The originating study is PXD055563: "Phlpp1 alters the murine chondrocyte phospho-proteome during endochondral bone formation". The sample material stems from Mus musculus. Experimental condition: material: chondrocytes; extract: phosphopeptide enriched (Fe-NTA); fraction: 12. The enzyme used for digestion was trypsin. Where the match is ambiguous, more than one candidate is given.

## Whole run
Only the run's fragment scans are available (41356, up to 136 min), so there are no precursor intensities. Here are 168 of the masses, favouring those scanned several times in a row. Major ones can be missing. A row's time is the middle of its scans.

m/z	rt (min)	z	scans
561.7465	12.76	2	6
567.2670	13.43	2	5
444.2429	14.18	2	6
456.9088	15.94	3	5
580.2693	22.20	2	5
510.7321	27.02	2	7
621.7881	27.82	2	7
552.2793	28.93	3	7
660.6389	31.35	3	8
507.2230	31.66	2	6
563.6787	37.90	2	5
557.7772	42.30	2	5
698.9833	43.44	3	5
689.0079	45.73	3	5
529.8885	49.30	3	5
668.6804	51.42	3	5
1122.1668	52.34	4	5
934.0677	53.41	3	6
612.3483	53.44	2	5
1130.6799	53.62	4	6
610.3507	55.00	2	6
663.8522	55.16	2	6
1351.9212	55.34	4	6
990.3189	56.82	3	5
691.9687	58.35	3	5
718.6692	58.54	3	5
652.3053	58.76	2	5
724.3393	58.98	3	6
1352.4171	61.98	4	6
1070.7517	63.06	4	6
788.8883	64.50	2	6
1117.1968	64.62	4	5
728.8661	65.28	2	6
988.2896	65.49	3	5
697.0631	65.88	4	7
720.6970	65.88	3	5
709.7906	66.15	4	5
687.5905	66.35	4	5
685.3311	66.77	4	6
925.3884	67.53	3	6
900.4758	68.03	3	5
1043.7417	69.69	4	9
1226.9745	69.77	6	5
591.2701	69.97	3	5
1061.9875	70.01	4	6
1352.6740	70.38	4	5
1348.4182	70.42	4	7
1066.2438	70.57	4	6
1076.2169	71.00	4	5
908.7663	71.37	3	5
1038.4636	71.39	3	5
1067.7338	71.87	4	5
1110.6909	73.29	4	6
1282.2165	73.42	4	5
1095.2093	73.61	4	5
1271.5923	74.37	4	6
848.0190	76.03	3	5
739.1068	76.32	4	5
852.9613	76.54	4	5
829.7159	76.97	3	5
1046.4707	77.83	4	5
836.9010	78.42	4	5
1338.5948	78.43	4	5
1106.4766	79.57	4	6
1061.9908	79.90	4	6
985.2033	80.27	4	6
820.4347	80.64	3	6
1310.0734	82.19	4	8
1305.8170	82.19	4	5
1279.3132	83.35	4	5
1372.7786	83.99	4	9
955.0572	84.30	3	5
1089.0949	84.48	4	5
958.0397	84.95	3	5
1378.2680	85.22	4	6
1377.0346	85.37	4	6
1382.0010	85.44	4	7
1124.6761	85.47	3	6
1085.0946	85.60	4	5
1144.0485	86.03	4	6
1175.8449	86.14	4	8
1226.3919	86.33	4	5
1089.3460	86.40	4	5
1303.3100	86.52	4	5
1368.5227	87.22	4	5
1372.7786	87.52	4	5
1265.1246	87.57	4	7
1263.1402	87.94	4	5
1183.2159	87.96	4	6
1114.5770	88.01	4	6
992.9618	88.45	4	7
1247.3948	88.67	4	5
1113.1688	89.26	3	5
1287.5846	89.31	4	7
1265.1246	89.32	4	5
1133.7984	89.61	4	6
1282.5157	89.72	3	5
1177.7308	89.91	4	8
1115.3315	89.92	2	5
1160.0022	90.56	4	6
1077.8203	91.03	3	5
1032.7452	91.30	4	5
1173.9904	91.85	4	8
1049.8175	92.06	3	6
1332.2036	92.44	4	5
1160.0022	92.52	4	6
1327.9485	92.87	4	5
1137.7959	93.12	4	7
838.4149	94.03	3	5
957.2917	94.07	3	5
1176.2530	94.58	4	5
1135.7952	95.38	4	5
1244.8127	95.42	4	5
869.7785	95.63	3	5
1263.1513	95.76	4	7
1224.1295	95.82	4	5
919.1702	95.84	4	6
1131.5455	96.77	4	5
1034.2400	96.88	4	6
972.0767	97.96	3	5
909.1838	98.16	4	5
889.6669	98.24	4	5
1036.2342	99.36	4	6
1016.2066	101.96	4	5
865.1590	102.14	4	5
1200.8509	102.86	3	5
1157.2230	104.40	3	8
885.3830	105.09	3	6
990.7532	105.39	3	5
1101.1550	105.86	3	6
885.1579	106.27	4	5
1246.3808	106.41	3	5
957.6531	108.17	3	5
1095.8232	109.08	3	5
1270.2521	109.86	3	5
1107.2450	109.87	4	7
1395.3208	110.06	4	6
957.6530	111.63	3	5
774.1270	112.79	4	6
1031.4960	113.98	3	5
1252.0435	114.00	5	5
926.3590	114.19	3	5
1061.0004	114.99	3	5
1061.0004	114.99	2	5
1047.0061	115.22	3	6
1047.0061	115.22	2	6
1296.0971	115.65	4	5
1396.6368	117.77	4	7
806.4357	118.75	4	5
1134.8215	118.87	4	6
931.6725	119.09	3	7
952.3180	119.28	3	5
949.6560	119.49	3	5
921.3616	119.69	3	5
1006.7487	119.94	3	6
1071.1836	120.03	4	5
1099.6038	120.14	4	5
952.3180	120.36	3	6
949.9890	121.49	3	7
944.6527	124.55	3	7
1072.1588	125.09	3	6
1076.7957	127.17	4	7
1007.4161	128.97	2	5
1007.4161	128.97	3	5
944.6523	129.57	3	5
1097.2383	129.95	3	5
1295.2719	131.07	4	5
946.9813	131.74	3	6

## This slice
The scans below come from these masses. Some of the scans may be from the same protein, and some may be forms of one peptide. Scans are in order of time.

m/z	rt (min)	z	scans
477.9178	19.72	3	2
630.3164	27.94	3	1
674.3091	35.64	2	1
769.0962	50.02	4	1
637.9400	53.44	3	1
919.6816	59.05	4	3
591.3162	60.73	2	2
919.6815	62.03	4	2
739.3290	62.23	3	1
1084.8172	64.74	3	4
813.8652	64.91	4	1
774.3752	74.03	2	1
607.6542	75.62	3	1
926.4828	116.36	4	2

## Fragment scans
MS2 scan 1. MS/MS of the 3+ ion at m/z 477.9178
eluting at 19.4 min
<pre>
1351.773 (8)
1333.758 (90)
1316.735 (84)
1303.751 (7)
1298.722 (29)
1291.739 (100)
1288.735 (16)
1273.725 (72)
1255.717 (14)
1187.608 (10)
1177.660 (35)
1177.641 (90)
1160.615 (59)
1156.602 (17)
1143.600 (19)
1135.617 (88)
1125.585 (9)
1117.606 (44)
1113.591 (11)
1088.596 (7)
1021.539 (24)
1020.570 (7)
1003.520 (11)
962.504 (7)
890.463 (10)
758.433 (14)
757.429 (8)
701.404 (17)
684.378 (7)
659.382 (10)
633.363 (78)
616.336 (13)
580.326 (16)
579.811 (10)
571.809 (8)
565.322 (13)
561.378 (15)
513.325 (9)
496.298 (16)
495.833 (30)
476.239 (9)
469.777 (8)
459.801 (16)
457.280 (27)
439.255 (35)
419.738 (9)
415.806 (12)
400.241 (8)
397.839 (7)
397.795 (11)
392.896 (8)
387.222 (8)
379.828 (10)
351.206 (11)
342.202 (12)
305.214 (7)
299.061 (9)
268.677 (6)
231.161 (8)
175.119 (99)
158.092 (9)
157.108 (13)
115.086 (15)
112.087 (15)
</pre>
Interpreted peaks: 112.087 -> Imm-R-NH3 | 157.108 -> y1-H2O | 158.092 -> y1-NH3 | 175.119 -> y1 | 231.161 -> b1²⁺ | 305.214 -> tag ion | 351.206 -> y6-H3PO4²⁺ | 513.325 -> y4-H3PO4 | 580.326 -> b8-H3PO4²⁺ | 616.336 -> b3-NH3 | 633.363 -> b3 | 701.404 -> y6-H3PO4 | 890.463 -> b6-H3PO4
Best hit: (+304.21)-RGDTSS(+79.97)LRR (65%); (+304.21)-RGDTS(+79.97)SLRR (20%); (+304.21)-RGDT(+79.97)SSLRR (15%)
The peaks do not settle the modification site.

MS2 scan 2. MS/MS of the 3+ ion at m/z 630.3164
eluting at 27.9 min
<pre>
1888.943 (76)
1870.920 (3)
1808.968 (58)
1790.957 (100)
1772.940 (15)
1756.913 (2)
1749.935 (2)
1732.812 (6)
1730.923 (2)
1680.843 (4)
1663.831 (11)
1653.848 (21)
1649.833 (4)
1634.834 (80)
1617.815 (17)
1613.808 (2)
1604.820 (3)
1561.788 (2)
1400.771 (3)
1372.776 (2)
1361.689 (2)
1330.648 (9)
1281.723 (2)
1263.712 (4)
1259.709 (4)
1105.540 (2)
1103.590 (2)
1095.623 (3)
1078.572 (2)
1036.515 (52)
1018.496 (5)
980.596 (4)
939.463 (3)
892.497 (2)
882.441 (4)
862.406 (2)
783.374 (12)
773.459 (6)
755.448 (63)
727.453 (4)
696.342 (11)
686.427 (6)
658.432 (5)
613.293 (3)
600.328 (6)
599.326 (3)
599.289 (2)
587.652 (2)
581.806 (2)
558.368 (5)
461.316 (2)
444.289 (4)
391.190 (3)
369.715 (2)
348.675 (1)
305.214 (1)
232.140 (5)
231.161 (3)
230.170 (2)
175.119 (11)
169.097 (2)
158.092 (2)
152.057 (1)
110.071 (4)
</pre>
Interpreted peaks: 110.071 -> Imm-H | 158.092 -> y1-NH3 | 175.119 -> y1 | 231.161 -> b1²⁺ | 305.214 -> tag ion | 348.675 -> y6²⁺ | 391.190 -> y3 | 461.316 -> b1 | 558.368 -> b2 | 599.289 -> y5 | 658.432 -> a3 | 686.427 -> b3 | 696.342 -> y6 | 755.448 -> b4-H3PO4 | 783.374 -> y7 | 882.441 -> y8 | 939.463 -> y9 | 1018.496 -> y10-H2O | 1036.515 -> y10 | 1095.623 -> b8-H3PO4 | 1105.540 -> y11-H3PO4 | 1263.712 -> b10-H3PO4 | 1330.648 -> y13-H3PO4 | 1361.689 -> b10 | 1400.771 -> b11-H3PO4 | 1888.943 -> parent
Best hit: (+304.21)-RPQS(+79.97)PGVSPAHSER (99%)

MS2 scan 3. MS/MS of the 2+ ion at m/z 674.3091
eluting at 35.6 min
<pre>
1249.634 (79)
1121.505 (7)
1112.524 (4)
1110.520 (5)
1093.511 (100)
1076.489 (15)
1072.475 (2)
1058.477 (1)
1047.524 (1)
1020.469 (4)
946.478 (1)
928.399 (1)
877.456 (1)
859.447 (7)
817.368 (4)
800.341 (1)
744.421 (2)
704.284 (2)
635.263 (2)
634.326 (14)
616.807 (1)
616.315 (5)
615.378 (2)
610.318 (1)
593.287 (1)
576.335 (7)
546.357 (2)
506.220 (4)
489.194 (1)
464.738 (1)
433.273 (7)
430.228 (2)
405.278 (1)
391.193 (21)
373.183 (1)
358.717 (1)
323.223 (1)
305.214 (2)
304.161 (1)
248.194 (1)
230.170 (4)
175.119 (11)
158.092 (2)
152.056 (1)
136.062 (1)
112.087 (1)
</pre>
Interpreted peaks: 112.087 -> Imm-R-NH3 | 158.092 -> y1-NH3 | 175.119 -> y1 | 304.161 -> y2 | 305.214 -> tag ion | 373.183 -> y3-H2O | 391.193 -> y3 | 405.278 -> a1 | 433.273 -> b1 | 489.194 -> y4-NH3 | 506.220 -> y4 | 546.357 -> b2 | 615.378 -> b3-H3PO4 | 635.263 -> y5 | 704.284 -> y6-H3PO4 | 744.421 -> b4-H3PO4 | 817.368 -> y7-H3PO4 | 859.447 -> b5-H3PO4 | 946.478 -> b6-H3PO4
Best hit: (+304.21)-QIS(+79.97)EDSER (99%)

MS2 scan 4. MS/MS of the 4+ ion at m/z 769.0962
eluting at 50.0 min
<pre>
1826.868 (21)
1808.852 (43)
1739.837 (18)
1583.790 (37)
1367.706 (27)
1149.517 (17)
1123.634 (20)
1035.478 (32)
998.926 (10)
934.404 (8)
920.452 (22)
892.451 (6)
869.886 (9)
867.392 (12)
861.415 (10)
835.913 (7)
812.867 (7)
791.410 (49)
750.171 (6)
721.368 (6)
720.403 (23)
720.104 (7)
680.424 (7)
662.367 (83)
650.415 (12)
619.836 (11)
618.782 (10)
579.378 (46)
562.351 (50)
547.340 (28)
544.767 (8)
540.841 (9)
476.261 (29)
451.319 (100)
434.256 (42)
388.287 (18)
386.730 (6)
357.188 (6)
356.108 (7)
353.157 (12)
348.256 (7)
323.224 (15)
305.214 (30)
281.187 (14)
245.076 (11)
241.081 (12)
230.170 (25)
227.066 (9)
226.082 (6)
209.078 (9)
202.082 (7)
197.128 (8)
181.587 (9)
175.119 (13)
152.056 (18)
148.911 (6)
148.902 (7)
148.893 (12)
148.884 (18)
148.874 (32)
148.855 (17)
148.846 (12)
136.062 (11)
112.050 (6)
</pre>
Interpreted peaks: 202.082 -> int(NS) | 227.066 -> int(DE-H2O) | 245.076 -> int(DE) | 305.214 -> tag ion | 434.256 -> b1 | 451.319 -> y1 | 547.340 -> b2 | 562.351 -> y2-NH3 | 579.378 -> y2 | 619.836 -> y8²⁺ | 650.415 -> y3 | 662.367 -> b3 | 791.410 -> b4 | 835.913 -> y12²⁺ | 892.451 -> a5 | 920.452 -> b5 | 1035.478 -> b6 | 1123.634 -> y7 | 1149.517 -> b7 | 1367.706 -> y9 | 1583.790 -> y11 | 1739.837 -> y13-H3PO4 | 1826.868 -> y14-H3PO4
Best hit: (+304.21)-ELDEEDNSS(+79.97)SSEEDRESTAQK(+304.21) (65%); (+304.21)-ELDEEDNSSS(+79.97)SEEDRESTAQK(+304.21) (15%); (+304.21)-ELDEEDNSSSS(+79.97)EEDRESTAQK(+304.21) (10%); (+304.21)-ELDEEDNS(+79.97)SSSEEDRESTAQK(+304.21) (5%)
The peaks do not settle the modification site.

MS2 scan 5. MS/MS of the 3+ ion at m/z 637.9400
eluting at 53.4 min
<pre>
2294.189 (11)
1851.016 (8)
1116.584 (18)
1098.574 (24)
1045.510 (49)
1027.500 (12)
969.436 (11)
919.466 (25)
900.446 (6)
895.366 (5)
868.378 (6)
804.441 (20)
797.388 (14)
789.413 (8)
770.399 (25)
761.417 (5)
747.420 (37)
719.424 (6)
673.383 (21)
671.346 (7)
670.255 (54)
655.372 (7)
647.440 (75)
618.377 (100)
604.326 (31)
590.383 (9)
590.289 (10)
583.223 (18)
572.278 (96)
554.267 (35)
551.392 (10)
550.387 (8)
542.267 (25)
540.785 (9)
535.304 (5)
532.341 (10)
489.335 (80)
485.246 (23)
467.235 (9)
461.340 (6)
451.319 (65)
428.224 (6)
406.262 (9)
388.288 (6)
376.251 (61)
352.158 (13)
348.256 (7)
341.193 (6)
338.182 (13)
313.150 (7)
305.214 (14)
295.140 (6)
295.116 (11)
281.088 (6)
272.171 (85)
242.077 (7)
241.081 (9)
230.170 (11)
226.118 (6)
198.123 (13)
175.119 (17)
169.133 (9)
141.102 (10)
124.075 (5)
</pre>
Interpreted peaks: 175.119 -> y1 | 272.171 -> y2 | 305.214 -> tag ion | 341.193 -> y3-H3PO4 | 348.256 -> a1 | 376.251 -> b1 | 428.224 -> y4-H3PO4 | 461.340 -> a2 | 485.246 -> y5-H3PO4 | 489.335 -> b2 | 572.278 -> y6-H3PO4 | 583.223 -> y5 | 590.383 -> a3 | 618.377 -> b3 | 670.255 -> y6 | 671.346 -> y7-H3PO4 | 719.424 -> a4 | 747.420 -> b4 | 804.441 -> b5 | 895.366 -> y9-H3PO4 | 919.466 -> b6 | 1045.510 -> b8-H3PO4
Best hit: (+304.21)-ALEEGDGS(+79.97)VSGSS(+79.97)PR (95%)

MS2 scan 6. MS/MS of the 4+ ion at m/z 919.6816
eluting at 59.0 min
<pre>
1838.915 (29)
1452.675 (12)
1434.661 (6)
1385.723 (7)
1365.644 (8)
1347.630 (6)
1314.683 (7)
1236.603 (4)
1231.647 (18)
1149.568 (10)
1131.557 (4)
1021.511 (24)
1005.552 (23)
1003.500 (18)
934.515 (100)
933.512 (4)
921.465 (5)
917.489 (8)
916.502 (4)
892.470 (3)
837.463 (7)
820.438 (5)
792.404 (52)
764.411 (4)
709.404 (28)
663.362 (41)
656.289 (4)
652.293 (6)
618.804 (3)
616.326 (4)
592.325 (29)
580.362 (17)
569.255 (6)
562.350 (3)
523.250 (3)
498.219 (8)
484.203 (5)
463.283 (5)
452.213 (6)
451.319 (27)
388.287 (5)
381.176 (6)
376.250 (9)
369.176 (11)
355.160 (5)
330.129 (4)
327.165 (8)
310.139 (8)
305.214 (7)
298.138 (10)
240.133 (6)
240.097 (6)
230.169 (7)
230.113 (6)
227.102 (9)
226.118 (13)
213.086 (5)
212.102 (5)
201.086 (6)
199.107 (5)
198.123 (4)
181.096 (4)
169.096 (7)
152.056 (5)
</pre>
Interpreted peaks: 169.096 -> int(PA) | 198.123 -> int(PQ-CO) | 199.107 -> int(PE-CO) | 201.086 -> int(EA) | 212.102 -> int(QT-H2O) | 226.118 -> int(PQ) | 227.102 -> int(PE) | 230.113 -> int(QT) | 240.133 -> int(PAA) | 298.138 -> int(PEA) | 305.214 -> tag ion | 327.165 -> int(SPAA) | 330.129 -> int(EAE) | 355.160 -> int(PQE) | 369.176 -> int(PAAE) | 376.250 -> b1 | 451.319 -> y1 | 463.283 -> b2 | 484.203 -> int(PQEE) | 498.219 -> int(PAAEE) | 523.250 -> int(PEAPQ) | 562.350 -> y2-H2O | 569.255 -> int(PAAEEA) | 580.362 -> y2 | 592.325 -> b3 | 616.326 -> y8²⁺ | 652.293 -> int(PEAPQE) | 663.362 -> b4 | 709.404 -> y3 | 764.411 -> a5 | 792.404 -> b5 | 820.438 -> y4-NH3 | 837.463 -> y4 | 916.502 -> y5-H2O | 917.489 -> y5-NH3 | 934.515 -> y5 | 1003.500 -> b7-H2O | 1005.552 -> y6 | 1021.511 -> b7 | 1131.557 -> b8-H2O | 1149.568 -> b8 | 1231.647 -> y8 | 1236.603 -> b9 | 1314.683 -> y9-H3PO4 | 1347.630 -> b10-H2O | 1365.644 -> b10 | 1385.723 -> y10-H3PO4 | 1434.661 -> b11-H2O | 1452.675 -> b11
Best hit: (+304.21)-ASEAEQTQSESPAAEEATAAT(+79.97)PEAPQEEK(+304.21) (98%)

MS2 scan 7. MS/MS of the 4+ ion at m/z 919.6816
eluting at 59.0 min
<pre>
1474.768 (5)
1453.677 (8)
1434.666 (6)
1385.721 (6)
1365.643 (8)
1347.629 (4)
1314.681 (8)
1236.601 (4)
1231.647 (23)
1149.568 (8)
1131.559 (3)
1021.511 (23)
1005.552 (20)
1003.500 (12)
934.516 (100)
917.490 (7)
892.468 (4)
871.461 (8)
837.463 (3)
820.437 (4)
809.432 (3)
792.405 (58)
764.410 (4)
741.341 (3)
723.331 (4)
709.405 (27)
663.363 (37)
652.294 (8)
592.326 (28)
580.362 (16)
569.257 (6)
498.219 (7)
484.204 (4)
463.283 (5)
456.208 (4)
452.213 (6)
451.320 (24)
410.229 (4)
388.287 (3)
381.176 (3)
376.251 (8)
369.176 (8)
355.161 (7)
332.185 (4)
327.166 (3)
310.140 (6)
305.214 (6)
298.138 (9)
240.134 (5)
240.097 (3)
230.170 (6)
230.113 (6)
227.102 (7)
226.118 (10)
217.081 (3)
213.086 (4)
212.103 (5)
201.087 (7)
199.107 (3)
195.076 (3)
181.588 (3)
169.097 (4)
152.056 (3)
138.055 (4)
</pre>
The same precursor as scan 6 and at about the same time. The peaks in common include that scan's b10, y1, y2, y3, y4, y5, y6 and y8.
Interpreted peaks: 169.097 -> int(PA) | 199.107 -> int(PE-CO) | 201.087 -> int(EA) | 212.103 -> int(QT-H2O) | 217.081 -> int(SE) | 226.118 -> int(PQ) | 227.102 -> int(PE) | 230.113 -> int(QT) | 240.134 -> int(PAA) | 298.138 -> int(PEA) | 305.214 -> tag ion | 327.166 -> int(SPAA) | 355.161 -> int(PQE) | 369.176 -> int(PAAE) | 376.251 -> b1 | 410.229 -> y4-H2O²⁺ | 451.320 -> y1 | 463.283 -> b2 | 484.204 -> int(PQEE) | 498.219 -> int(PAAEE) | 569.257 -> int(PAAEEA) | 580.362 -> y2 | 592.326 -> b3 | 652.294 -> int(PEAPQE) | 663.363 -> b4 | 709.405 -> y3 | 764.410 -> a5 | 792.405 -> b5 | 820.437 -> y4-NH3 | 837.463 -> y4 | 917.490 -> y5-NH3 | 934.516 -> y5 | 1003.500 -> b7-H2O | 1005.552 -> y6 | 1021.511 -> b7 | 1131.559 -> b8-H2O | 1149.568 -> b8 | 1231.647 -> y8 | 1236.601 -> b9 | 1314.681 -> y9-H3PO4 | 1347.629 -> b10-H2O | 1365.643 -> b10 | 1385.721 -> y10-H3PO4 | 1434.666 -> b11-H2O
Best hit: (+304.21)-ASEAEQTQSESPAAEEATAAT(+79.97)PEAPQEEK(+304.21) (65%); (+304.21)-ASEAEQTQSES(+79.97)PAAEEATAATPEAPQEEK(+304.21) (30%)
The peaks do not settle the modification site.

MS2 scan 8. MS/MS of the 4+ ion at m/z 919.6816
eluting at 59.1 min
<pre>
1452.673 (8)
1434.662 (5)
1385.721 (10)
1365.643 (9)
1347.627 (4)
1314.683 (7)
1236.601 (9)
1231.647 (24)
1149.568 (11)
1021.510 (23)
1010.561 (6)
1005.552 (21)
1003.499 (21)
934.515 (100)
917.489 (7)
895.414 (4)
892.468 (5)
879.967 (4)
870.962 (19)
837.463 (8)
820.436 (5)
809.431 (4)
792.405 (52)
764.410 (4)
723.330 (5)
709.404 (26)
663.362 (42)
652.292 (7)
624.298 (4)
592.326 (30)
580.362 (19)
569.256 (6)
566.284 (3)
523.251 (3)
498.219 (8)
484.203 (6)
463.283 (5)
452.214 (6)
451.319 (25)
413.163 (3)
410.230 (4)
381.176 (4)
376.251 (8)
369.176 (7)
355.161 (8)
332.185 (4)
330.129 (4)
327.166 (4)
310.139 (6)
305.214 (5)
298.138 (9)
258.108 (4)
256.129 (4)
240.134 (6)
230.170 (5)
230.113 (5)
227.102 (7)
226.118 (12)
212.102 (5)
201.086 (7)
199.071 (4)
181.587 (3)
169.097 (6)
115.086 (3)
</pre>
Same precursor as scan 6 and at about the same time. Shared peaks include scan 6's b11, y1, y2, y3, y4, y5, y6 and y8.
Interpreted peaks: 169.097 -> int(PA) | 201.086 -> int(EA) | 212.102 -> int(QT-H2O) | 226.118 -> int(PQ) | 227.102 -> int(PE) | 230.113 -> int(QT) | 240.134 -> int(PAA) | 256.129 -> int(SPA) | 258.108 -> int(EQ) | 298.138 -> int(PEA) | 305.214 -> tag ion | 327.166 -> int(SPAA) | 330.129 -> int(EAE) | 355.161 -> int(PQE) | 369.176 -> int(PAAE) | 376.251 -> b1 | 410.230 -> y4-H2O²⁺ | 451.319 -> y1 | 463.283 -> b2 | 484.203 -> int(PQEE) | 498.219 -> int(PAAEE) | 523.251 -> int(PEAPQ) | 569.256 -> int(PAAEEA) | 580.362 -> y2 | 592.326 -> b3 | 652.292 -> int(PEAPQE) | 663.362 -> b4 | 709.404 -> y3 | 764.410 -> a5 | 792.405 -> b5 | 820.436 -> y4-NH3 | 837.463 -> y4 | 917.489 -> y5-NH3 | 934.515 -> y5 | 1003.499 -> b7-H2O | 1005.552 -> y6 | 1021.510 -> b7 | 1149.568 -> b8 | 1231.647 -> y8 | 1236.601 -> b9 | 1314.683 -> y9-H3PO4 | 1347.627 -> b10-H2O | 1365.643 -> b10 | 1385.721 -> y10-H3PO4 | 1434.662 -> b11-H2O | 1452.673 -> b11
Best hit: (+304.21)-ASEAEQTQSESPAAEEATAAT(+79.97)PEAPQEEK(+304.21) (98%)

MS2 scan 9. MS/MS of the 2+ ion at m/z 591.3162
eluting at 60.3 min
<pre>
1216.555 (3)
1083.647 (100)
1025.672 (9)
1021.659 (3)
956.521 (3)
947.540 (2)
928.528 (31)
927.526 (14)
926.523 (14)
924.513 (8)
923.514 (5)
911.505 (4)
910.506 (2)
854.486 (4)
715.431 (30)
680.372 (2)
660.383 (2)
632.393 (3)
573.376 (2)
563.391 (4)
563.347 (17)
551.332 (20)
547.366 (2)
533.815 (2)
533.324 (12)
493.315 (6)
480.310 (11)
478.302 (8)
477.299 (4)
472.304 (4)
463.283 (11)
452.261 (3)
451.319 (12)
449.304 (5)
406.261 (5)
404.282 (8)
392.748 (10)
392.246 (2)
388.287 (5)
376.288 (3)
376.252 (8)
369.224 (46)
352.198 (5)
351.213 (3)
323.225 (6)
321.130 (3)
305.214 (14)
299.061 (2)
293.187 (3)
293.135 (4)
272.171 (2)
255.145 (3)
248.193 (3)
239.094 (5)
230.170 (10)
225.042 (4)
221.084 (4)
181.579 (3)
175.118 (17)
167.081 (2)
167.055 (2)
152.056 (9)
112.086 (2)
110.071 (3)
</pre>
Interpreted peaks: 112.086 -> Imm-R-NH3 | 175.118 -> y1 | 255.145 -> y2-NH3 | 272.171 -> y2 | 305.214 -> tag ion | 351.213 -> y3-H2O | 352.198 -> y3-NH3 | 369.224 -> y3 | 376.288 -> a1 | 404.282 -> b1 | 452.261 -> y4-H3PO4 | 533.324 -> b2 | 551.332 -> y5-H3PO4 | 632.393 -> b3 | 680.372 -> y6-H3PO4 | 715.431 -> b4-H3PO4
Best hit: (+304.21)-VEVT(+79.97)PPR (99%)

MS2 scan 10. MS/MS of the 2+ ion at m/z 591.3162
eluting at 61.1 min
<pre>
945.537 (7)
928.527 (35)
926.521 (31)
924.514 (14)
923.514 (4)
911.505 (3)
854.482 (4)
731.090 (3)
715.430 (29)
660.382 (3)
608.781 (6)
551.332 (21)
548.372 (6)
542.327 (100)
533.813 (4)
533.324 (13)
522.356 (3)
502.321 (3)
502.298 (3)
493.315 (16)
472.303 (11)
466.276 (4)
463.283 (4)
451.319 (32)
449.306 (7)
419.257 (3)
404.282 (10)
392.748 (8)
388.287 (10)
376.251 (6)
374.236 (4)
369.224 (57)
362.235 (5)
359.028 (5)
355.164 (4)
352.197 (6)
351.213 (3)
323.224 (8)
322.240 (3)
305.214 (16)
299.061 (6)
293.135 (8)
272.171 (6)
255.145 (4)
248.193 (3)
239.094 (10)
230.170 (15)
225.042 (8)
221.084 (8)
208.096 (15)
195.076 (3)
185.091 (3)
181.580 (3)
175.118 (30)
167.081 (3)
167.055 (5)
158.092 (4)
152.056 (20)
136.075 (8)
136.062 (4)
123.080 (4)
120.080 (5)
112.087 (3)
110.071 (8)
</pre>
The same precursor as scan 9. Recurring here: that scan's b1, b2, y1, y2 and y3.
Interpreted peaks: 112.087 -> Imm-R-NH3 | 158.092 -> y1-NH3 | 175.118 -> y1 | 255.145 -> y2-NH3 | 272.171 -> y2 | 305.214 -> tag ion | 351.213 -> y3-H2O | 352.197 -> y3-NH3 | 369.224 -> y3 | 404.282 -> b1 | 533.324 -> b2 | 542.327 -> parent-H3PO4²⁺ | 551.332 -> y5-H3PO4 | 715.430 -> b4-H3PO4
Best hit: (+304.21)-VEVT(+79.97)PPR (99%)

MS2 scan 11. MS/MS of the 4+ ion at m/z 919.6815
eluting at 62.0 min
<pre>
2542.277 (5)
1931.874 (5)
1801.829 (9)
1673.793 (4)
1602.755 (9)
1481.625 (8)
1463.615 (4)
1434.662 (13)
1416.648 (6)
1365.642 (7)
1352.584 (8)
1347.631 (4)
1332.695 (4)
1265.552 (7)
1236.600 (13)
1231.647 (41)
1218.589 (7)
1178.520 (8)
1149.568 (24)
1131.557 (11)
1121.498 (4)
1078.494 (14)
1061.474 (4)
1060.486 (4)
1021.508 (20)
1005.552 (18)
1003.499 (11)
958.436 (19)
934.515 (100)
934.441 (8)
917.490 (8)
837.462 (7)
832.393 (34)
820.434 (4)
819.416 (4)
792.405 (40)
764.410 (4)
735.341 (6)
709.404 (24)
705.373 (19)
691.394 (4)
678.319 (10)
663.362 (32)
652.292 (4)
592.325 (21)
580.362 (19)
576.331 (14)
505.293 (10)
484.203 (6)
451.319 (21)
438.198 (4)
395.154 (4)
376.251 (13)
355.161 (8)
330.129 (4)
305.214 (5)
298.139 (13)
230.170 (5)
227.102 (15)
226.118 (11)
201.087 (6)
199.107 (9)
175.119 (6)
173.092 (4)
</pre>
The same precursor as scan 6, but 3 min later. A modification may sit on another residue here, which would move the fragments between the two sites. Shared peaks include that scan's b10, y1, y2, y3, y4, y5, y6 and y8.
Interpreted peaks: 173.092 -> int(AT) | 199.107 -> int(TP) | 201.087 -> int(EA) | 226.118 -> int(PQ) | 227.102 -> int(PE) | 298.139 -> int(PEA) | 305.214 -> tag ion | 330.129 -> int(EAE) | 355.161 -> int(PQE) | 376.251 -> b1 | 451.319 -> y1 | 484.203 -> int(PQEE) | 580.362 -> y2 | 592.325 -> b3 | 652.292 -> int(PEAPQE) | 663.362 -> b4 | 691.394 -> y3-H2O | 709.404 -> y3 | 764.410 -> a5 | 792.405 -> b5 | 820.434 -> y4-NH3 | 837.462 -> y4 | 917.490 -> y5-NH3 | 934.515 -> y5 | 1003.499 -> b7-H2O | 1005.552 -> y6 | 1021.508 -> b7 | 1131.557 -> b8-H2O | 1149.568 -> b8 | 1218.589 -> b9-H2O | 1231.647 -> y8 | 1236.600 -> b9 | 1332.695 -> y9 | 1347.631 -> b10-H2O | 1365.642 -> b10 | 1434.662 -> b11-H3PO4 | 1602.755 -> b13-H3PO4 | 1673.793 -> b14-H3PO4 | 1931.874 -> b16-H3PO4
Best hit: (+304.21)-ASEAEQTQSES(+79.97)PAAEEATAATPEAPQEEK(+304.21) (99%)

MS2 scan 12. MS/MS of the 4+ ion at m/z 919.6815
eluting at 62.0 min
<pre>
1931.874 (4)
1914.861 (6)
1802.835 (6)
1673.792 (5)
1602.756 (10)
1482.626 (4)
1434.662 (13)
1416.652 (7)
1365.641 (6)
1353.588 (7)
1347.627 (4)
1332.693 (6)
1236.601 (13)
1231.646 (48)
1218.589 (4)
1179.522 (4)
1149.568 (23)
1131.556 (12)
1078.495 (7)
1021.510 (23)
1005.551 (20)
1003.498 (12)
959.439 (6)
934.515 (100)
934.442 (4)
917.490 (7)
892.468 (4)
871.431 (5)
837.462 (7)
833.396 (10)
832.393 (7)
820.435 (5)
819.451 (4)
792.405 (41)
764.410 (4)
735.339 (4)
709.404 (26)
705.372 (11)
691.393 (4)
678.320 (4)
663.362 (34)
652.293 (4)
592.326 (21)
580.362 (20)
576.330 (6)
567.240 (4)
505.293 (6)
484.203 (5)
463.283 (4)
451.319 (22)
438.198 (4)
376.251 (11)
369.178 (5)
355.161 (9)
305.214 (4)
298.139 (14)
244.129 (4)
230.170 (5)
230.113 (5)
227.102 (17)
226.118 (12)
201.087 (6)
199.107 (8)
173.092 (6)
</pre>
The same precursor as scan 11 and at about the same time. Shared peaks include scan 11's y1, y2, y3, y4, y5, y6, y8 and y9.
Interpreted peaks: 173.092 -> int(AT) | 199.107 -> int(TP) | 201.087 -> int(EA) | 226.118 -> int(PQ) | 227.102 -> int(PE) | 230.113 -> int(QT) | 244.129 -> int(ATA) | 298.139 -> int(PEA) | 305.214 -> tag ion | 355.161 -> int(PQE) | 369.178 -> int(PAAE) | 376.251 -> b1 | 451.319 -> y1 | 463.283 -> b2 | 484.203 -> int(PQEE) | 580.362 -> y2 | 592.326 -> b3 | 652.293 -> int(PEAPQE) | 663.362 -> b4 | 691.393 -> y3-H2O | 709.404 -> y3 | 764.410 -> a5 | 792.405 -> b5 | 819.451 -> y4-H2O | 820.435 -> y4-NH3 | 837.462 -> y4 | 917.490 -> y5-NH3 | 934.515 -> y5 | 1003.498 -> b7-H2O | 1005.551 -> y6 | 1021.510 -> b7 | 1131.556 -> b8-H2O | 1149.568 -> b8 | 1218.589 -> b9-H2O | 1231.646 -> y8 | 1236.601 -> b9 | 1332.693 -> y9 | 1347.627 -> b10-H2O | 1365.641 -> b10 | 1434.662 -> b11-H3PO4 | 1602.756 -> b13-H3PO4 | 1673.792 -> b14-H3PO4 | 1802.835 -> b15-H3PO4 | 1931.874 -> b16-H3PO4
Best hit: (+304.21)-ASEAEQTQSES(+79.97)PAAEEATAATPEAPQEEK(+304.21) (99%)

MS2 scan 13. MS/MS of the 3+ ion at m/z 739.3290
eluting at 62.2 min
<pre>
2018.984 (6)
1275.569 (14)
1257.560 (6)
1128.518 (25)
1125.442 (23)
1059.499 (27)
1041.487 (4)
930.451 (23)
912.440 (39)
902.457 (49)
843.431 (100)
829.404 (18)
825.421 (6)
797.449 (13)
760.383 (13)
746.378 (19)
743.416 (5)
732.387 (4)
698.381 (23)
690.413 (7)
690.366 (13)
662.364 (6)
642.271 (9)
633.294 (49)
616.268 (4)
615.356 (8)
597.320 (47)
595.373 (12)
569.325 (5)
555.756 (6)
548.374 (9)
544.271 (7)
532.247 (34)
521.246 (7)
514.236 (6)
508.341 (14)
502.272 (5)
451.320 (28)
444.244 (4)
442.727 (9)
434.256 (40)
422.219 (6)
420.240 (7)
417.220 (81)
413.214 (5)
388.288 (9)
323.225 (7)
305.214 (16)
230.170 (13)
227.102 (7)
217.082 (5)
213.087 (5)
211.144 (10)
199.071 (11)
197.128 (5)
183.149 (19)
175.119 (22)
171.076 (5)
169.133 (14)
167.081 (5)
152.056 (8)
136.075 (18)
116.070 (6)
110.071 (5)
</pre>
Interpreted peaks: 136.075 -> Imm-Y | 175.119 -> y1 | 420.240 -> b1 | 521.246 -> y9-H2O²⁺ | 732.387 -> y6 | 1041.487 -> b6 | 1059.499 -> y9
Best hit: (+304.21)-DYDDIDDDDPFNPQAR picked at isotope +1 (40%)

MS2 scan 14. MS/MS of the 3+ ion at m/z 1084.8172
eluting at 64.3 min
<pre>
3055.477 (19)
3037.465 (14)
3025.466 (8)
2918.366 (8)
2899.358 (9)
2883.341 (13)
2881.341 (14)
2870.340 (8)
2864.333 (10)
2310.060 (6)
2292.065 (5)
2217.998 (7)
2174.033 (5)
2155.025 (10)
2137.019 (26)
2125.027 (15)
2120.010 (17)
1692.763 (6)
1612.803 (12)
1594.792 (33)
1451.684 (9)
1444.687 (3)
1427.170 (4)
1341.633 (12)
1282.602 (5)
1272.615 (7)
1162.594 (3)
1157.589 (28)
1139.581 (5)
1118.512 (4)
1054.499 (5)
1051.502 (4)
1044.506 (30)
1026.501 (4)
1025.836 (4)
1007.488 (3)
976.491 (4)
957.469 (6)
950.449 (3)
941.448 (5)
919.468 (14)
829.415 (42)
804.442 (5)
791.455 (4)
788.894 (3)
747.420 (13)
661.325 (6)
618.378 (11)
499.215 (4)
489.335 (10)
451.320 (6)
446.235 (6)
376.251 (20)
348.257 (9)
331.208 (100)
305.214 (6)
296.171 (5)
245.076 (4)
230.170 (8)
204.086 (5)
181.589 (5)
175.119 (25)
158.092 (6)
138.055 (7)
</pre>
Against scan 5, the neutral mass is about 1340.63 Da heavier. Recurring here: scan 5's b1, b2, b3, b4, b5, b6 and y1.
Interpreted peaks: 158.092 -> y1-NH3 | 175.119 -> y1 | 305.214 -> tag ion | 331.208 -> y3 | 348.257 -> a1 | 376.251 -> b1 | 446.235 -> y4 | 489.335 -> b2 | 499.215 -> int(PASQD) | 618.378 -> b3 | 661.325 -> y6 | 747.420 -> b4 | 804.442 -> b5 | 829.415 -> y8 | 919.468 -> b6 | 957.469 -> y9 | 976.491 -> b7 | 1026.501 -> y10-H2O | 1044.506 -> y10 | 1118.512 -> y22-H3PO4²⁺ | 1139.581 -> y11-H2O | 1157.589 -> y11 | 1162.594 -> b9 | 1272.615 -> y12 | 1341.633 -> y13-H3PO4 | 1594.792 -> y15-H3PO4 | 1692.763 -> y15
Best hit: (+304.21)-ALEEGDGSVSGSS(+79.97)PRS(+79.97)DISQPASQDGVR (65%); (+304.21)-ALEEGDGSVS(+79.97)GSSPRS(+79.97)DISQPASQDGVR (10%); (+304.21)-ALEEGDGSVSGS(+79.97)SPRS(+79.97)DISQPASQDGVR (10%)
The peaks do not settle the modification site.

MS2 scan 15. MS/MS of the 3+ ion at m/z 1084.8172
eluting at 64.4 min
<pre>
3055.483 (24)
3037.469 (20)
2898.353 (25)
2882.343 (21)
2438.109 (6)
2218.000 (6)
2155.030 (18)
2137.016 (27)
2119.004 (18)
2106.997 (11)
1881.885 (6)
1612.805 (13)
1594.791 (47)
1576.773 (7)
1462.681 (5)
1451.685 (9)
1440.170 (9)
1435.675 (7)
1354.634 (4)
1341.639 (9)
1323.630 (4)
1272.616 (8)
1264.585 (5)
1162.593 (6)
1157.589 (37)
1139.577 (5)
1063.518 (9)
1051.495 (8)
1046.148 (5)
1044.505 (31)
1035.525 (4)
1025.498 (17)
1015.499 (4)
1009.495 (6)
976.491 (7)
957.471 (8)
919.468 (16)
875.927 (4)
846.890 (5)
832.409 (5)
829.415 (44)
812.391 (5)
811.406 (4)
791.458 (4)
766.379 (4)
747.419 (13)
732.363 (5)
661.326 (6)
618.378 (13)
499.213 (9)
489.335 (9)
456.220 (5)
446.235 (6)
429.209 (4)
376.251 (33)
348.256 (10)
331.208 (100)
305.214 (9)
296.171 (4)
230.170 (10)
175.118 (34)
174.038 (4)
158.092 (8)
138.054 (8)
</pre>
Against scan 5, the neutral mass is about 1340.63 Da heavier. The peaks in common include that scan's b1, b2, b3, b4, b6 and y1.
Interpreted peaks: 158.092 -> y1-NH3 | 175.118 -> y1 | 305.214 -> tag ion | 331.208 -> y3 | 348.256 -> a1 | 376.251 -> b1 | 429.209 -> y4-NH3 | 446.235 -> y4 | 489.335 -> b2 | 499.213 -> int(PASQD) | 618.378 -> b3 | 661.326 -> y6 | 732.363 -> y7 | 747.419 -> b4 | 811.406 -> y8-H2O | 812.391 -> y8-NH3 | 829.415 -> y8 | 846.890 -> y15²⁺ | 919.468 -> b6 | 957.471 -> y9 | 976.491 -> b7 | 1035.525 -> a8 | 1044.505 -> y10 | 1063.518 -> b8 | 1139.577 -> y11-H2O | 1157.589 -> y11 | 1162.593 -> b9 | 1272.616 -> y12 | 1341.639 -> y13-H3PO4 | 1594.791 -> y15-H3PO4
Best hit: (+304.21)-ALEEGDGSVSGSS(+79.97)PRS(+79.97)DISQPASQDGVR (90%)

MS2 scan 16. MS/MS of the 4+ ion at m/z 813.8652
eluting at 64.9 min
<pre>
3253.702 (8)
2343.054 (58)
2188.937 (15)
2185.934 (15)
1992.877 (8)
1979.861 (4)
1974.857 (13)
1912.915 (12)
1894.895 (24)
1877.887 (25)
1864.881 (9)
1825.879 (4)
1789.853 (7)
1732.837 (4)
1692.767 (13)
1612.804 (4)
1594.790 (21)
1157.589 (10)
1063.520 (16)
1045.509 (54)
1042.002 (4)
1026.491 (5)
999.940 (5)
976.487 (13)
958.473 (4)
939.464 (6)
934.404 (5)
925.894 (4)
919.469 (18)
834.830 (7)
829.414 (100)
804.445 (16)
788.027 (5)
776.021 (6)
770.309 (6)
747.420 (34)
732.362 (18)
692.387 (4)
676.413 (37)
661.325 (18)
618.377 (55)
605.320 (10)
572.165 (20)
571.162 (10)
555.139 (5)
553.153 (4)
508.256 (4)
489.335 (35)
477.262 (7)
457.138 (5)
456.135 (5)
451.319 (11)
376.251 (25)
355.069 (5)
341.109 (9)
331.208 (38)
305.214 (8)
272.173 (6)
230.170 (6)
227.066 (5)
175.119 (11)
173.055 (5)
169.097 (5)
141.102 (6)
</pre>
Interpreted peaks: 141.102 -> int(PA-CO) | 169.097 -> int(PA) | 173.055 -> int(GD) | 175.119 -> y1 | 305.214 -> tag ion | 331.208 -> y3 | 376.251 -> b1 | 489.335 -> b2 | 618.377 -> b3 | 661.325 -> y6 | 732.362 -> y7 | 747.420 -> b4 | 804.445 -> b5 | 829.414 -> y8 | 919.469 -> b6 | 939.464 -> y9-H2O | 958.473 -> b7-H2O | 976.487 -> b7 | 1026.491 -> y10-H2O | 1045.509 -> b8-H2O | 1063.520 -> b8 | 1157.589 -> y11 | 1594.790 -> y15-H2O | 1612.804 -> y15 | 1825.879 -> y18-H3PO4 | 1992.877 -> y19-H3PO4
Best hit: (+304.21)-ALEEGDGSVS(+79.97)GSS(+79.97)PRSDISQPASQDGVR (30%); (+304.21)-ALEEGDGSVSGSS(+79.97)PRS(+79.97)DISQPASQDGVR (25%); (+304.21)-ALEEGDGSVS(+79.97)GSSPRS(+79.97)DISQPASQDGVR (15%); (+304.21)-ALEEGDGSVS(+79.97)GS(+79.97)SPRSDISQPASQDGVR (5%)
The peaks do not settle the modification site.

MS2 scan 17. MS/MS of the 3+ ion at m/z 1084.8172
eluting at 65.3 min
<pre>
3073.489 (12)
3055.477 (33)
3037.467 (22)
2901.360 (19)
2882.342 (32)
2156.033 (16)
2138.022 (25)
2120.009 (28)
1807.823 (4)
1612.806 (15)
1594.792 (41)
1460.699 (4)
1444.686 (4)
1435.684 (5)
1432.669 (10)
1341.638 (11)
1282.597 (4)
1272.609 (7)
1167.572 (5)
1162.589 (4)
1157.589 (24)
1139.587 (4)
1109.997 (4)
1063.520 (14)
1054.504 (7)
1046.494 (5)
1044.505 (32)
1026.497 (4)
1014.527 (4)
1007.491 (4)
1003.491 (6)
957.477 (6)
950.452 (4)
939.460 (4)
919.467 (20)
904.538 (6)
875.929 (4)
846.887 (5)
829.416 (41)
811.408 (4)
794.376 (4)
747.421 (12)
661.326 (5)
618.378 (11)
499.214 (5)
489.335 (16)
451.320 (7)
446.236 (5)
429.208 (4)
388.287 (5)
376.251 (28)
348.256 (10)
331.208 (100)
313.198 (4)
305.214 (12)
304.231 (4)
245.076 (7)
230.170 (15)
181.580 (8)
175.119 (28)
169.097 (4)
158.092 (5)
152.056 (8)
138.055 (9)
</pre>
The same precursor as scan 15. Shared peaks include scan 15's y4, y6, y8, y9, y10, y11, y12 and y15²⁺.
Interpreted peaks: 158.092 -> y1-NH3 | 169.097 -> int(PA) | 175.119 -> y1 | 305.214 -> tag ion | 313.198 -> y3-H2O | 331.208 -> y3 | 348.256 -> a1 | 376.251 -> b1 | 429.208 -> y4-NH3 | 446.236 -> y4 | 489.335 -> b2 | 499.214 -> int(PASQD) | 618.378 -> b3 | 661.326 -> y6 | 747.421 -> b4 | 811.408 -> y8-H2O | 829.416 -> y8 | 846.887 -> y15²⁺ | 919.467 -> b6 | 939.460 -> y9-H2O | 957.477 -> y9 | 1026.497 -> y10-H2O | 1044.505 -> y10 | 1063.520 -> b8 | 1139.587 -> y11-H2O | 1157.589 -> y11 | 1162.589 -> b9 | 1272.609 -> y12 | 1341.638 -> y13-H3PO4 | 1594.792 -> y15-H3PO4
Best hit: (+304.21)-ALEEGDGSVSGSS(+79.97)PRS(+79.97)DISQPASQDGVR (85%); (+304.21)-ALEEGDGSVS(+79.97)GSSPRS(+79.97)DISQPASQDGVR (10%)
The peaks do not settle the modification site.

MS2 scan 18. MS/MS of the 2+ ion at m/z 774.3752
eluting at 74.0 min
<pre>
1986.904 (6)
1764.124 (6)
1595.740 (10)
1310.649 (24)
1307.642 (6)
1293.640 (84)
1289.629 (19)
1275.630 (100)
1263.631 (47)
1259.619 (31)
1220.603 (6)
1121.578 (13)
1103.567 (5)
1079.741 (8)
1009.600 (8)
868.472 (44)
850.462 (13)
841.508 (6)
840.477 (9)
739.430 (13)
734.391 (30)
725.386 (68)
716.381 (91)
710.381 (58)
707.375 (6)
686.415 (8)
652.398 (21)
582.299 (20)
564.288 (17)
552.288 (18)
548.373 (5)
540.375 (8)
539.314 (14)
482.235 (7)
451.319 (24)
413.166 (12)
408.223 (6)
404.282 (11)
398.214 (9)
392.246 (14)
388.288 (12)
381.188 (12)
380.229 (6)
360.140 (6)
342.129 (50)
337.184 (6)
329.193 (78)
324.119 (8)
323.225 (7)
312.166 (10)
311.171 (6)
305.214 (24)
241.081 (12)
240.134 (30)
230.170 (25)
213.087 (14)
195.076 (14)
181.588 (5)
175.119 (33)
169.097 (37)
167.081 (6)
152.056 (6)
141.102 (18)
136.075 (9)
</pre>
Interpreted peaks: 175.119 -> y1 | 305.214 -> tag ion | 312.166 -> y3-NH3 | 329.193 -> y3 | 392.246 -> b1 | 398.214 -> y4-H3PO4 | 539.314 -> b2 | 582.299 -> y6-H3PO4 | 652.398 -> b3 | 725.386 -> parent-H3PO4²⁺ | 739.430 -> b4 | 840.477 -> a5 | 850.462 -> b5-H2O | 868.472 -> b5 | 1121.578 -> b8-H3PO4
Best hit: (+304.21)-SFLSEPSS(+79.97)PGR (95%); (+304.21)-SFLSEPS(+79.97)SPGR (5%)
The peaks do not settle the modification site.

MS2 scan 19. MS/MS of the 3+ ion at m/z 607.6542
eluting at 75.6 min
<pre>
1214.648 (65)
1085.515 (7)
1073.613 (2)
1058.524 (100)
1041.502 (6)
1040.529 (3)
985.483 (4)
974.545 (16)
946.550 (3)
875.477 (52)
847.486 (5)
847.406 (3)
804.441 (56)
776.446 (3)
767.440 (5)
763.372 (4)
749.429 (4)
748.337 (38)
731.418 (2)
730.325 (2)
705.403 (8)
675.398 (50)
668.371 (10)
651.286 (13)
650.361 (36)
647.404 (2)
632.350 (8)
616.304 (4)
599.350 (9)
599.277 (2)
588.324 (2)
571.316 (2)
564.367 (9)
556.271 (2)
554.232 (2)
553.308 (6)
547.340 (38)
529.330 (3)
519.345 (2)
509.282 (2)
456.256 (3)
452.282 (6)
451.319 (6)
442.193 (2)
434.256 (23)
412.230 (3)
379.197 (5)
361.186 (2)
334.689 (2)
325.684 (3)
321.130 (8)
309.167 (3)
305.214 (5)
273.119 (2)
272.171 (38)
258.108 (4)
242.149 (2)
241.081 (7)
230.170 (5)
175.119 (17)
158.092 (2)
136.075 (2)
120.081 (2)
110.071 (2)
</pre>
Interpreted peaks: 158.092 -> y1-NH3 | 175.119 -> y1 | 242.149 -> int(LQ) | 258.108 -> int(QE) | 272.171 -> y2 | 305.214 -> tag ion | 325.684 -> y6-H3PO4²⁺ | 434.256 -> b1 | 456.256 -> y4-H3PO4 | 519.345 -> a2 | 529.330 -> b2-H2O | 547.340 -> b2 | 553.308 -> y5-H3PO4 | 554.232 -> y4 | 647.404 -> a3 | 650.361 -> y6-H3PO4 | 651.286 -> y5 | 675.398 -> b3 | 730.325 -> y6-H2O | 748.337 -> y6 | 749.429 -> y7-H3PO4 | 776.446 -> a4 | 804.441 -> b4 | 847.406 -> y7 | 847.486 -> a5 | 875.477 -> b5 | 946.550 -> a6 | 974.545 -> b6 | 1073.613 -> b7
Best hit: (+304.21)-ELQEAVVPPTT(+79.97)PR (85%); (+304.21)-ELQEAVVPPT(+79.97)TPR (10%)
The peaks do not settle the modification site.
Probably co-isolated: (+304.21)-FFPASADR, charge 2, m/z 607.83; its peaks: 599.350 -> b2 | 616.304 -> y6 | 763.372 -> y7 | 767.440 -> b4 | 1040.529 -> b7

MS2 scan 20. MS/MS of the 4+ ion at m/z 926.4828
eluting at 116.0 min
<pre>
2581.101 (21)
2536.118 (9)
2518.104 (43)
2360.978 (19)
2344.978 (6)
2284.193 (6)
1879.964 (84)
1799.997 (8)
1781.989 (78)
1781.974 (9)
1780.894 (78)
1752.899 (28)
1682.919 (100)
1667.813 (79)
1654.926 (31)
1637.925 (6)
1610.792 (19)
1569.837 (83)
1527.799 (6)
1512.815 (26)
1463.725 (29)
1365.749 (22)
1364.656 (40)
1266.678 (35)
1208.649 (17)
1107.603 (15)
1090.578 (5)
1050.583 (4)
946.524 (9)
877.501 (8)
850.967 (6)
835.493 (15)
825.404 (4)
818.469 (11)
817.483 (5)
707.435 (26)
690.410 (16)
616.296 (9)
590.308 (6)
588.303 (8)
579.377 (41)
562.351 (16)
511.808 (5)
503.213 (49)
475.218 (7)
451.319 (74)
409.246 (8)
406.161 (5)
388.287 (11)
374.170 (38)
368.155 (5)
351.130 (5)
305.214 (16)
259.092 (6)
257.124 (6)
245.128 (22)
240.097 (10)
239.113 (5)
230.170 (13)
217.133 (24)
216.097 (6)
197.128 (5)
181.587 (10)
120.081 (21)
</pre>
Interpreted peaks: 120.081 -> Imm-F | 197.128 -> int(VP) | 216.097 -> int(SQ) | 217.133 -> int(PF-CO) | 245.128 -> int(PF) | 257.124 -> int(QQ) | 259.092 -> int(EE) | 305.214 -> tag ion | 374.170 -> int(PFE) | 406.161 -> int(FEE) | 451.319 -> y1 | 503.213 -> int(PFEE) | 511.808 -> b4-H3PO4²⁺ | 562.351 -> y2-NH3 | 579.377 -> y2 | 590.308 -> b3-H3PO4 | 616.296 -> int(PFEEI) | 690.410 -> y3-NH3 | 707.435 -> y3 | 817.483 -> y4-H2O | 818.469 -> y4-NH3 | 825.404 -> b9-H2O²⁺ | 835.493 -> y4 | 946.524 -> y5-NH3 | 1050.583 -> y6 | 1090.578 -> y7-NH3 | 1107.603 -> y7 | 1208.649 -> y8 | 1266.678 -> b6-H3PO4 | 1364.656 -> b6 | 1365.749 -> b7-H3PO4 | 1463.725 -> b7 | 1512.815 -> b8-H3PO4 | 1569.837 -> b9-H3PO4 | 1610.792 -> b8 | 1667.813 -> b9 | 1682.919 -> b10-H3PO4 | 1752.899 -> a10 | 1780.894 -> b10 | 1781.989 -> b11-H3PO4 | 1879.964 -> b11 | 2284.193 -> b15-H3PO4
Best hit: (+304.21)-SES(+79.97)K(+304.21)EDVFGLVPFEEITGSQQQQK(+304.21) (70%); (+304.21)-S(+79.97)ESK(+304.21)EDVFGLVPFEEITGSQQQQK(+304.21) (30%)
The peaks do not settle the modification site.

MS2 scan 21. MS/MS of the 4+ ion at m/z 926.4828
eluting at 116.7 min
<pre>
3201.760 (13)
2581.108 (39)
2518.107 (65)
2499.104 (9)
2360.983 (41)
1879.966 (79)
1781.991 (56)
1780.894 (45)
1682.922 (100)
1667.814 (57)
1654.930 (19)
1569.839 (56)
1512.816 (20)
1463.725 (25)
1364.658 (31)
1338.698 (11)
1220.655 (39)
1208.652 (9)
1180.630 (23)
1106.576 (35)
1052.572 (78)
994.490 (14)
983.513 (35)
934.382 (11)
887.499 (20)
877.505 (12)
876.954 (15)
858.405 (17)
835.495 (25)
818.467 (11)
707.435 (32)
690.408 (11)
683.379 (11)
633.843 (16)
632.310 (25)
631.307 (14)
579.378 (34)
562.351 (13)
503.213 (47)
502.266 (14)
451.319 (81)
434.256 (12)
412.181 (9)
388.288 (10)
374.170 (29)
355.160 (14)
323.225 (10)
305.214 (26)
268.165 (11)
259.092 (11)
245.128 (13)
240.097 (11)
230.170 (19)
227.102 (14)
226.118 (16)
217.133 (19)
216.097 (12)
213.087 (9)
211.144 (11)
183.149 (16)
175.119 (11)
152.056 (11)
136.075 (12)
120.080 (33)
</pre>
Interpreted peaks: 120.080 -> Imm-F | 216.097 -> int(SQ) | 217.133 -> int(PF-CO) | 245.128 -> int(PF) | 259.092 -> int(EE) | 305.214 -> tag ion | 374.170 -> int(PFE) | 451.319 -> y1 | 503.213 -> int(PFEE) | 562.351 -> y2-NH3 | 579.378 -> y2 | 633.843 -> b6-H3PO4²⁺ | 683.379 -> b7-H3PO4²⁺ | 690.408 -> y3-NH3 | 707.435 -> y3 | 818.467 -> y4-NH3 | 835.495 -> y4 | 1208.652 -> y8 | 1364.658 -> b6 | 1463.725 -> b7 | 1512.816 -> b8-H3PO4 | 1569.839 -> b9-H3PO4 | 1667.814 -> b9 | 1682.922 -> b10-H3PO4 | 1780.894 -> b10 | 1781.991 -> b11-H3PO4 | 1879.966 -> b11
Best hit: (+304.21)-SES(+79.97)K(+304.21)EDVFGLVPFEEITGSQQQQK(+304.21) (60%); (+304.21)-S(+79.97)ESK(+304.21)EDVFGLVPFEEITGSQQQQK(+304.21) (25%)
The peaks do not settle the modification site.

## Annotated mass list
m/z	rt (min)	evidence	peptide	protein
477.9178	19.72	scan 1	(+304.21)-RGDTSS(+79.97)LRR (site uncertain)	Bmp2k
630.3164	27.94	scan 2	(+304.21)-RPQS(+79.97)PGVSPAHSER	Spen
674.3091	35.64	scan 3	(+304.21)-QIS(+79.97)EDSER	Spen
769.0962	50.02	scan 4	(+304.21)-ELDEEDNSS(+79.97)SSEEDRESTAQK(+304.21) (site uncertain)	Fnbp4
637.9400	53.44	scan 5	(+304.21)-ALEEGDGS(+79.97)VSGSS(+79.97)PR	Fnbp4
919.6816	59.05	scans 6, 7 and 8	(+304.21)-ASEAEQTQSESPAAEEATAAT(+79.97)PEAPQEEK(+304.21)	Spen
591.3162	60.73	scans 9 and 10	(+304.21)-VEVT(+79.97)PPR	a variant or close relative of Spen
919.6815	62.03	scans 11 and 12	(+304.21)-ASEAEQTQSES(+79.97)PAAEEATAATPEAPQEEK(+304.21)	Spen
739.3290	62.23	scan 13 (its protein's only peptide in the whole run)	(+304.21)-DYDDIDDDDPFNPQAR picked at isotope +1 (only a guess)	Ttyh2, if the peptide is right (rests on one peptide)
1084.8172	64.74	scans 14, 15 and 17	(+304.21)-ALEEGDGSVSGSS(+79.97)PRS(+79.97)DISQPASQDGVR	Fnbp4
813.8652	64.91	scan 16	(+304.21)-ALEEGDGSVS(+79.97)GSS(+79.97)PRSDISQPASQDGVR (only a guess)	Fnbp4, if the peptide is right
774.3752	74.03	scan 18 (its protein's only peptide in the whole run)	(+304.21)-SFLSEPSS(+79.97)PGR (site uncertain)	Virma (rests on one peptide)
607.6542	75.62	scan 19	(+304.21)-ELQEAVVPPTT(+79.97)PR (site uncertain)	Spen
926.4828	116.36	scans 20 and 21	(+304.21)-SES(+79.97)K(+304.21)EDVFGLVPFEEITGSQQQQK(+304.21) (site uncertain)	Bmp2k

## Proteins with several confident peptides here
- Scans 1, 20 and 21: 2 peptides of BMP-2-inducible protein kinase (Bmp2k, Q91Z96). These scans cover residues 802-810 and 927-950 of its 1138 residues.
- Scans 2, 3, 6, 7, 8, 9, 10, 11, 12 and 19: 5 peptides of Msx2-interacting protein (Spen, Q62504) or of its close relatives.
- Scans 4, 5, 14, 15 and 17: 3 peptides of Formin-binding protein 4 (Fnbp4, Q6ZQ03). These scans cover residues 428-455 and 970-990 of its 1031 residues. Scan 16 may belong here too.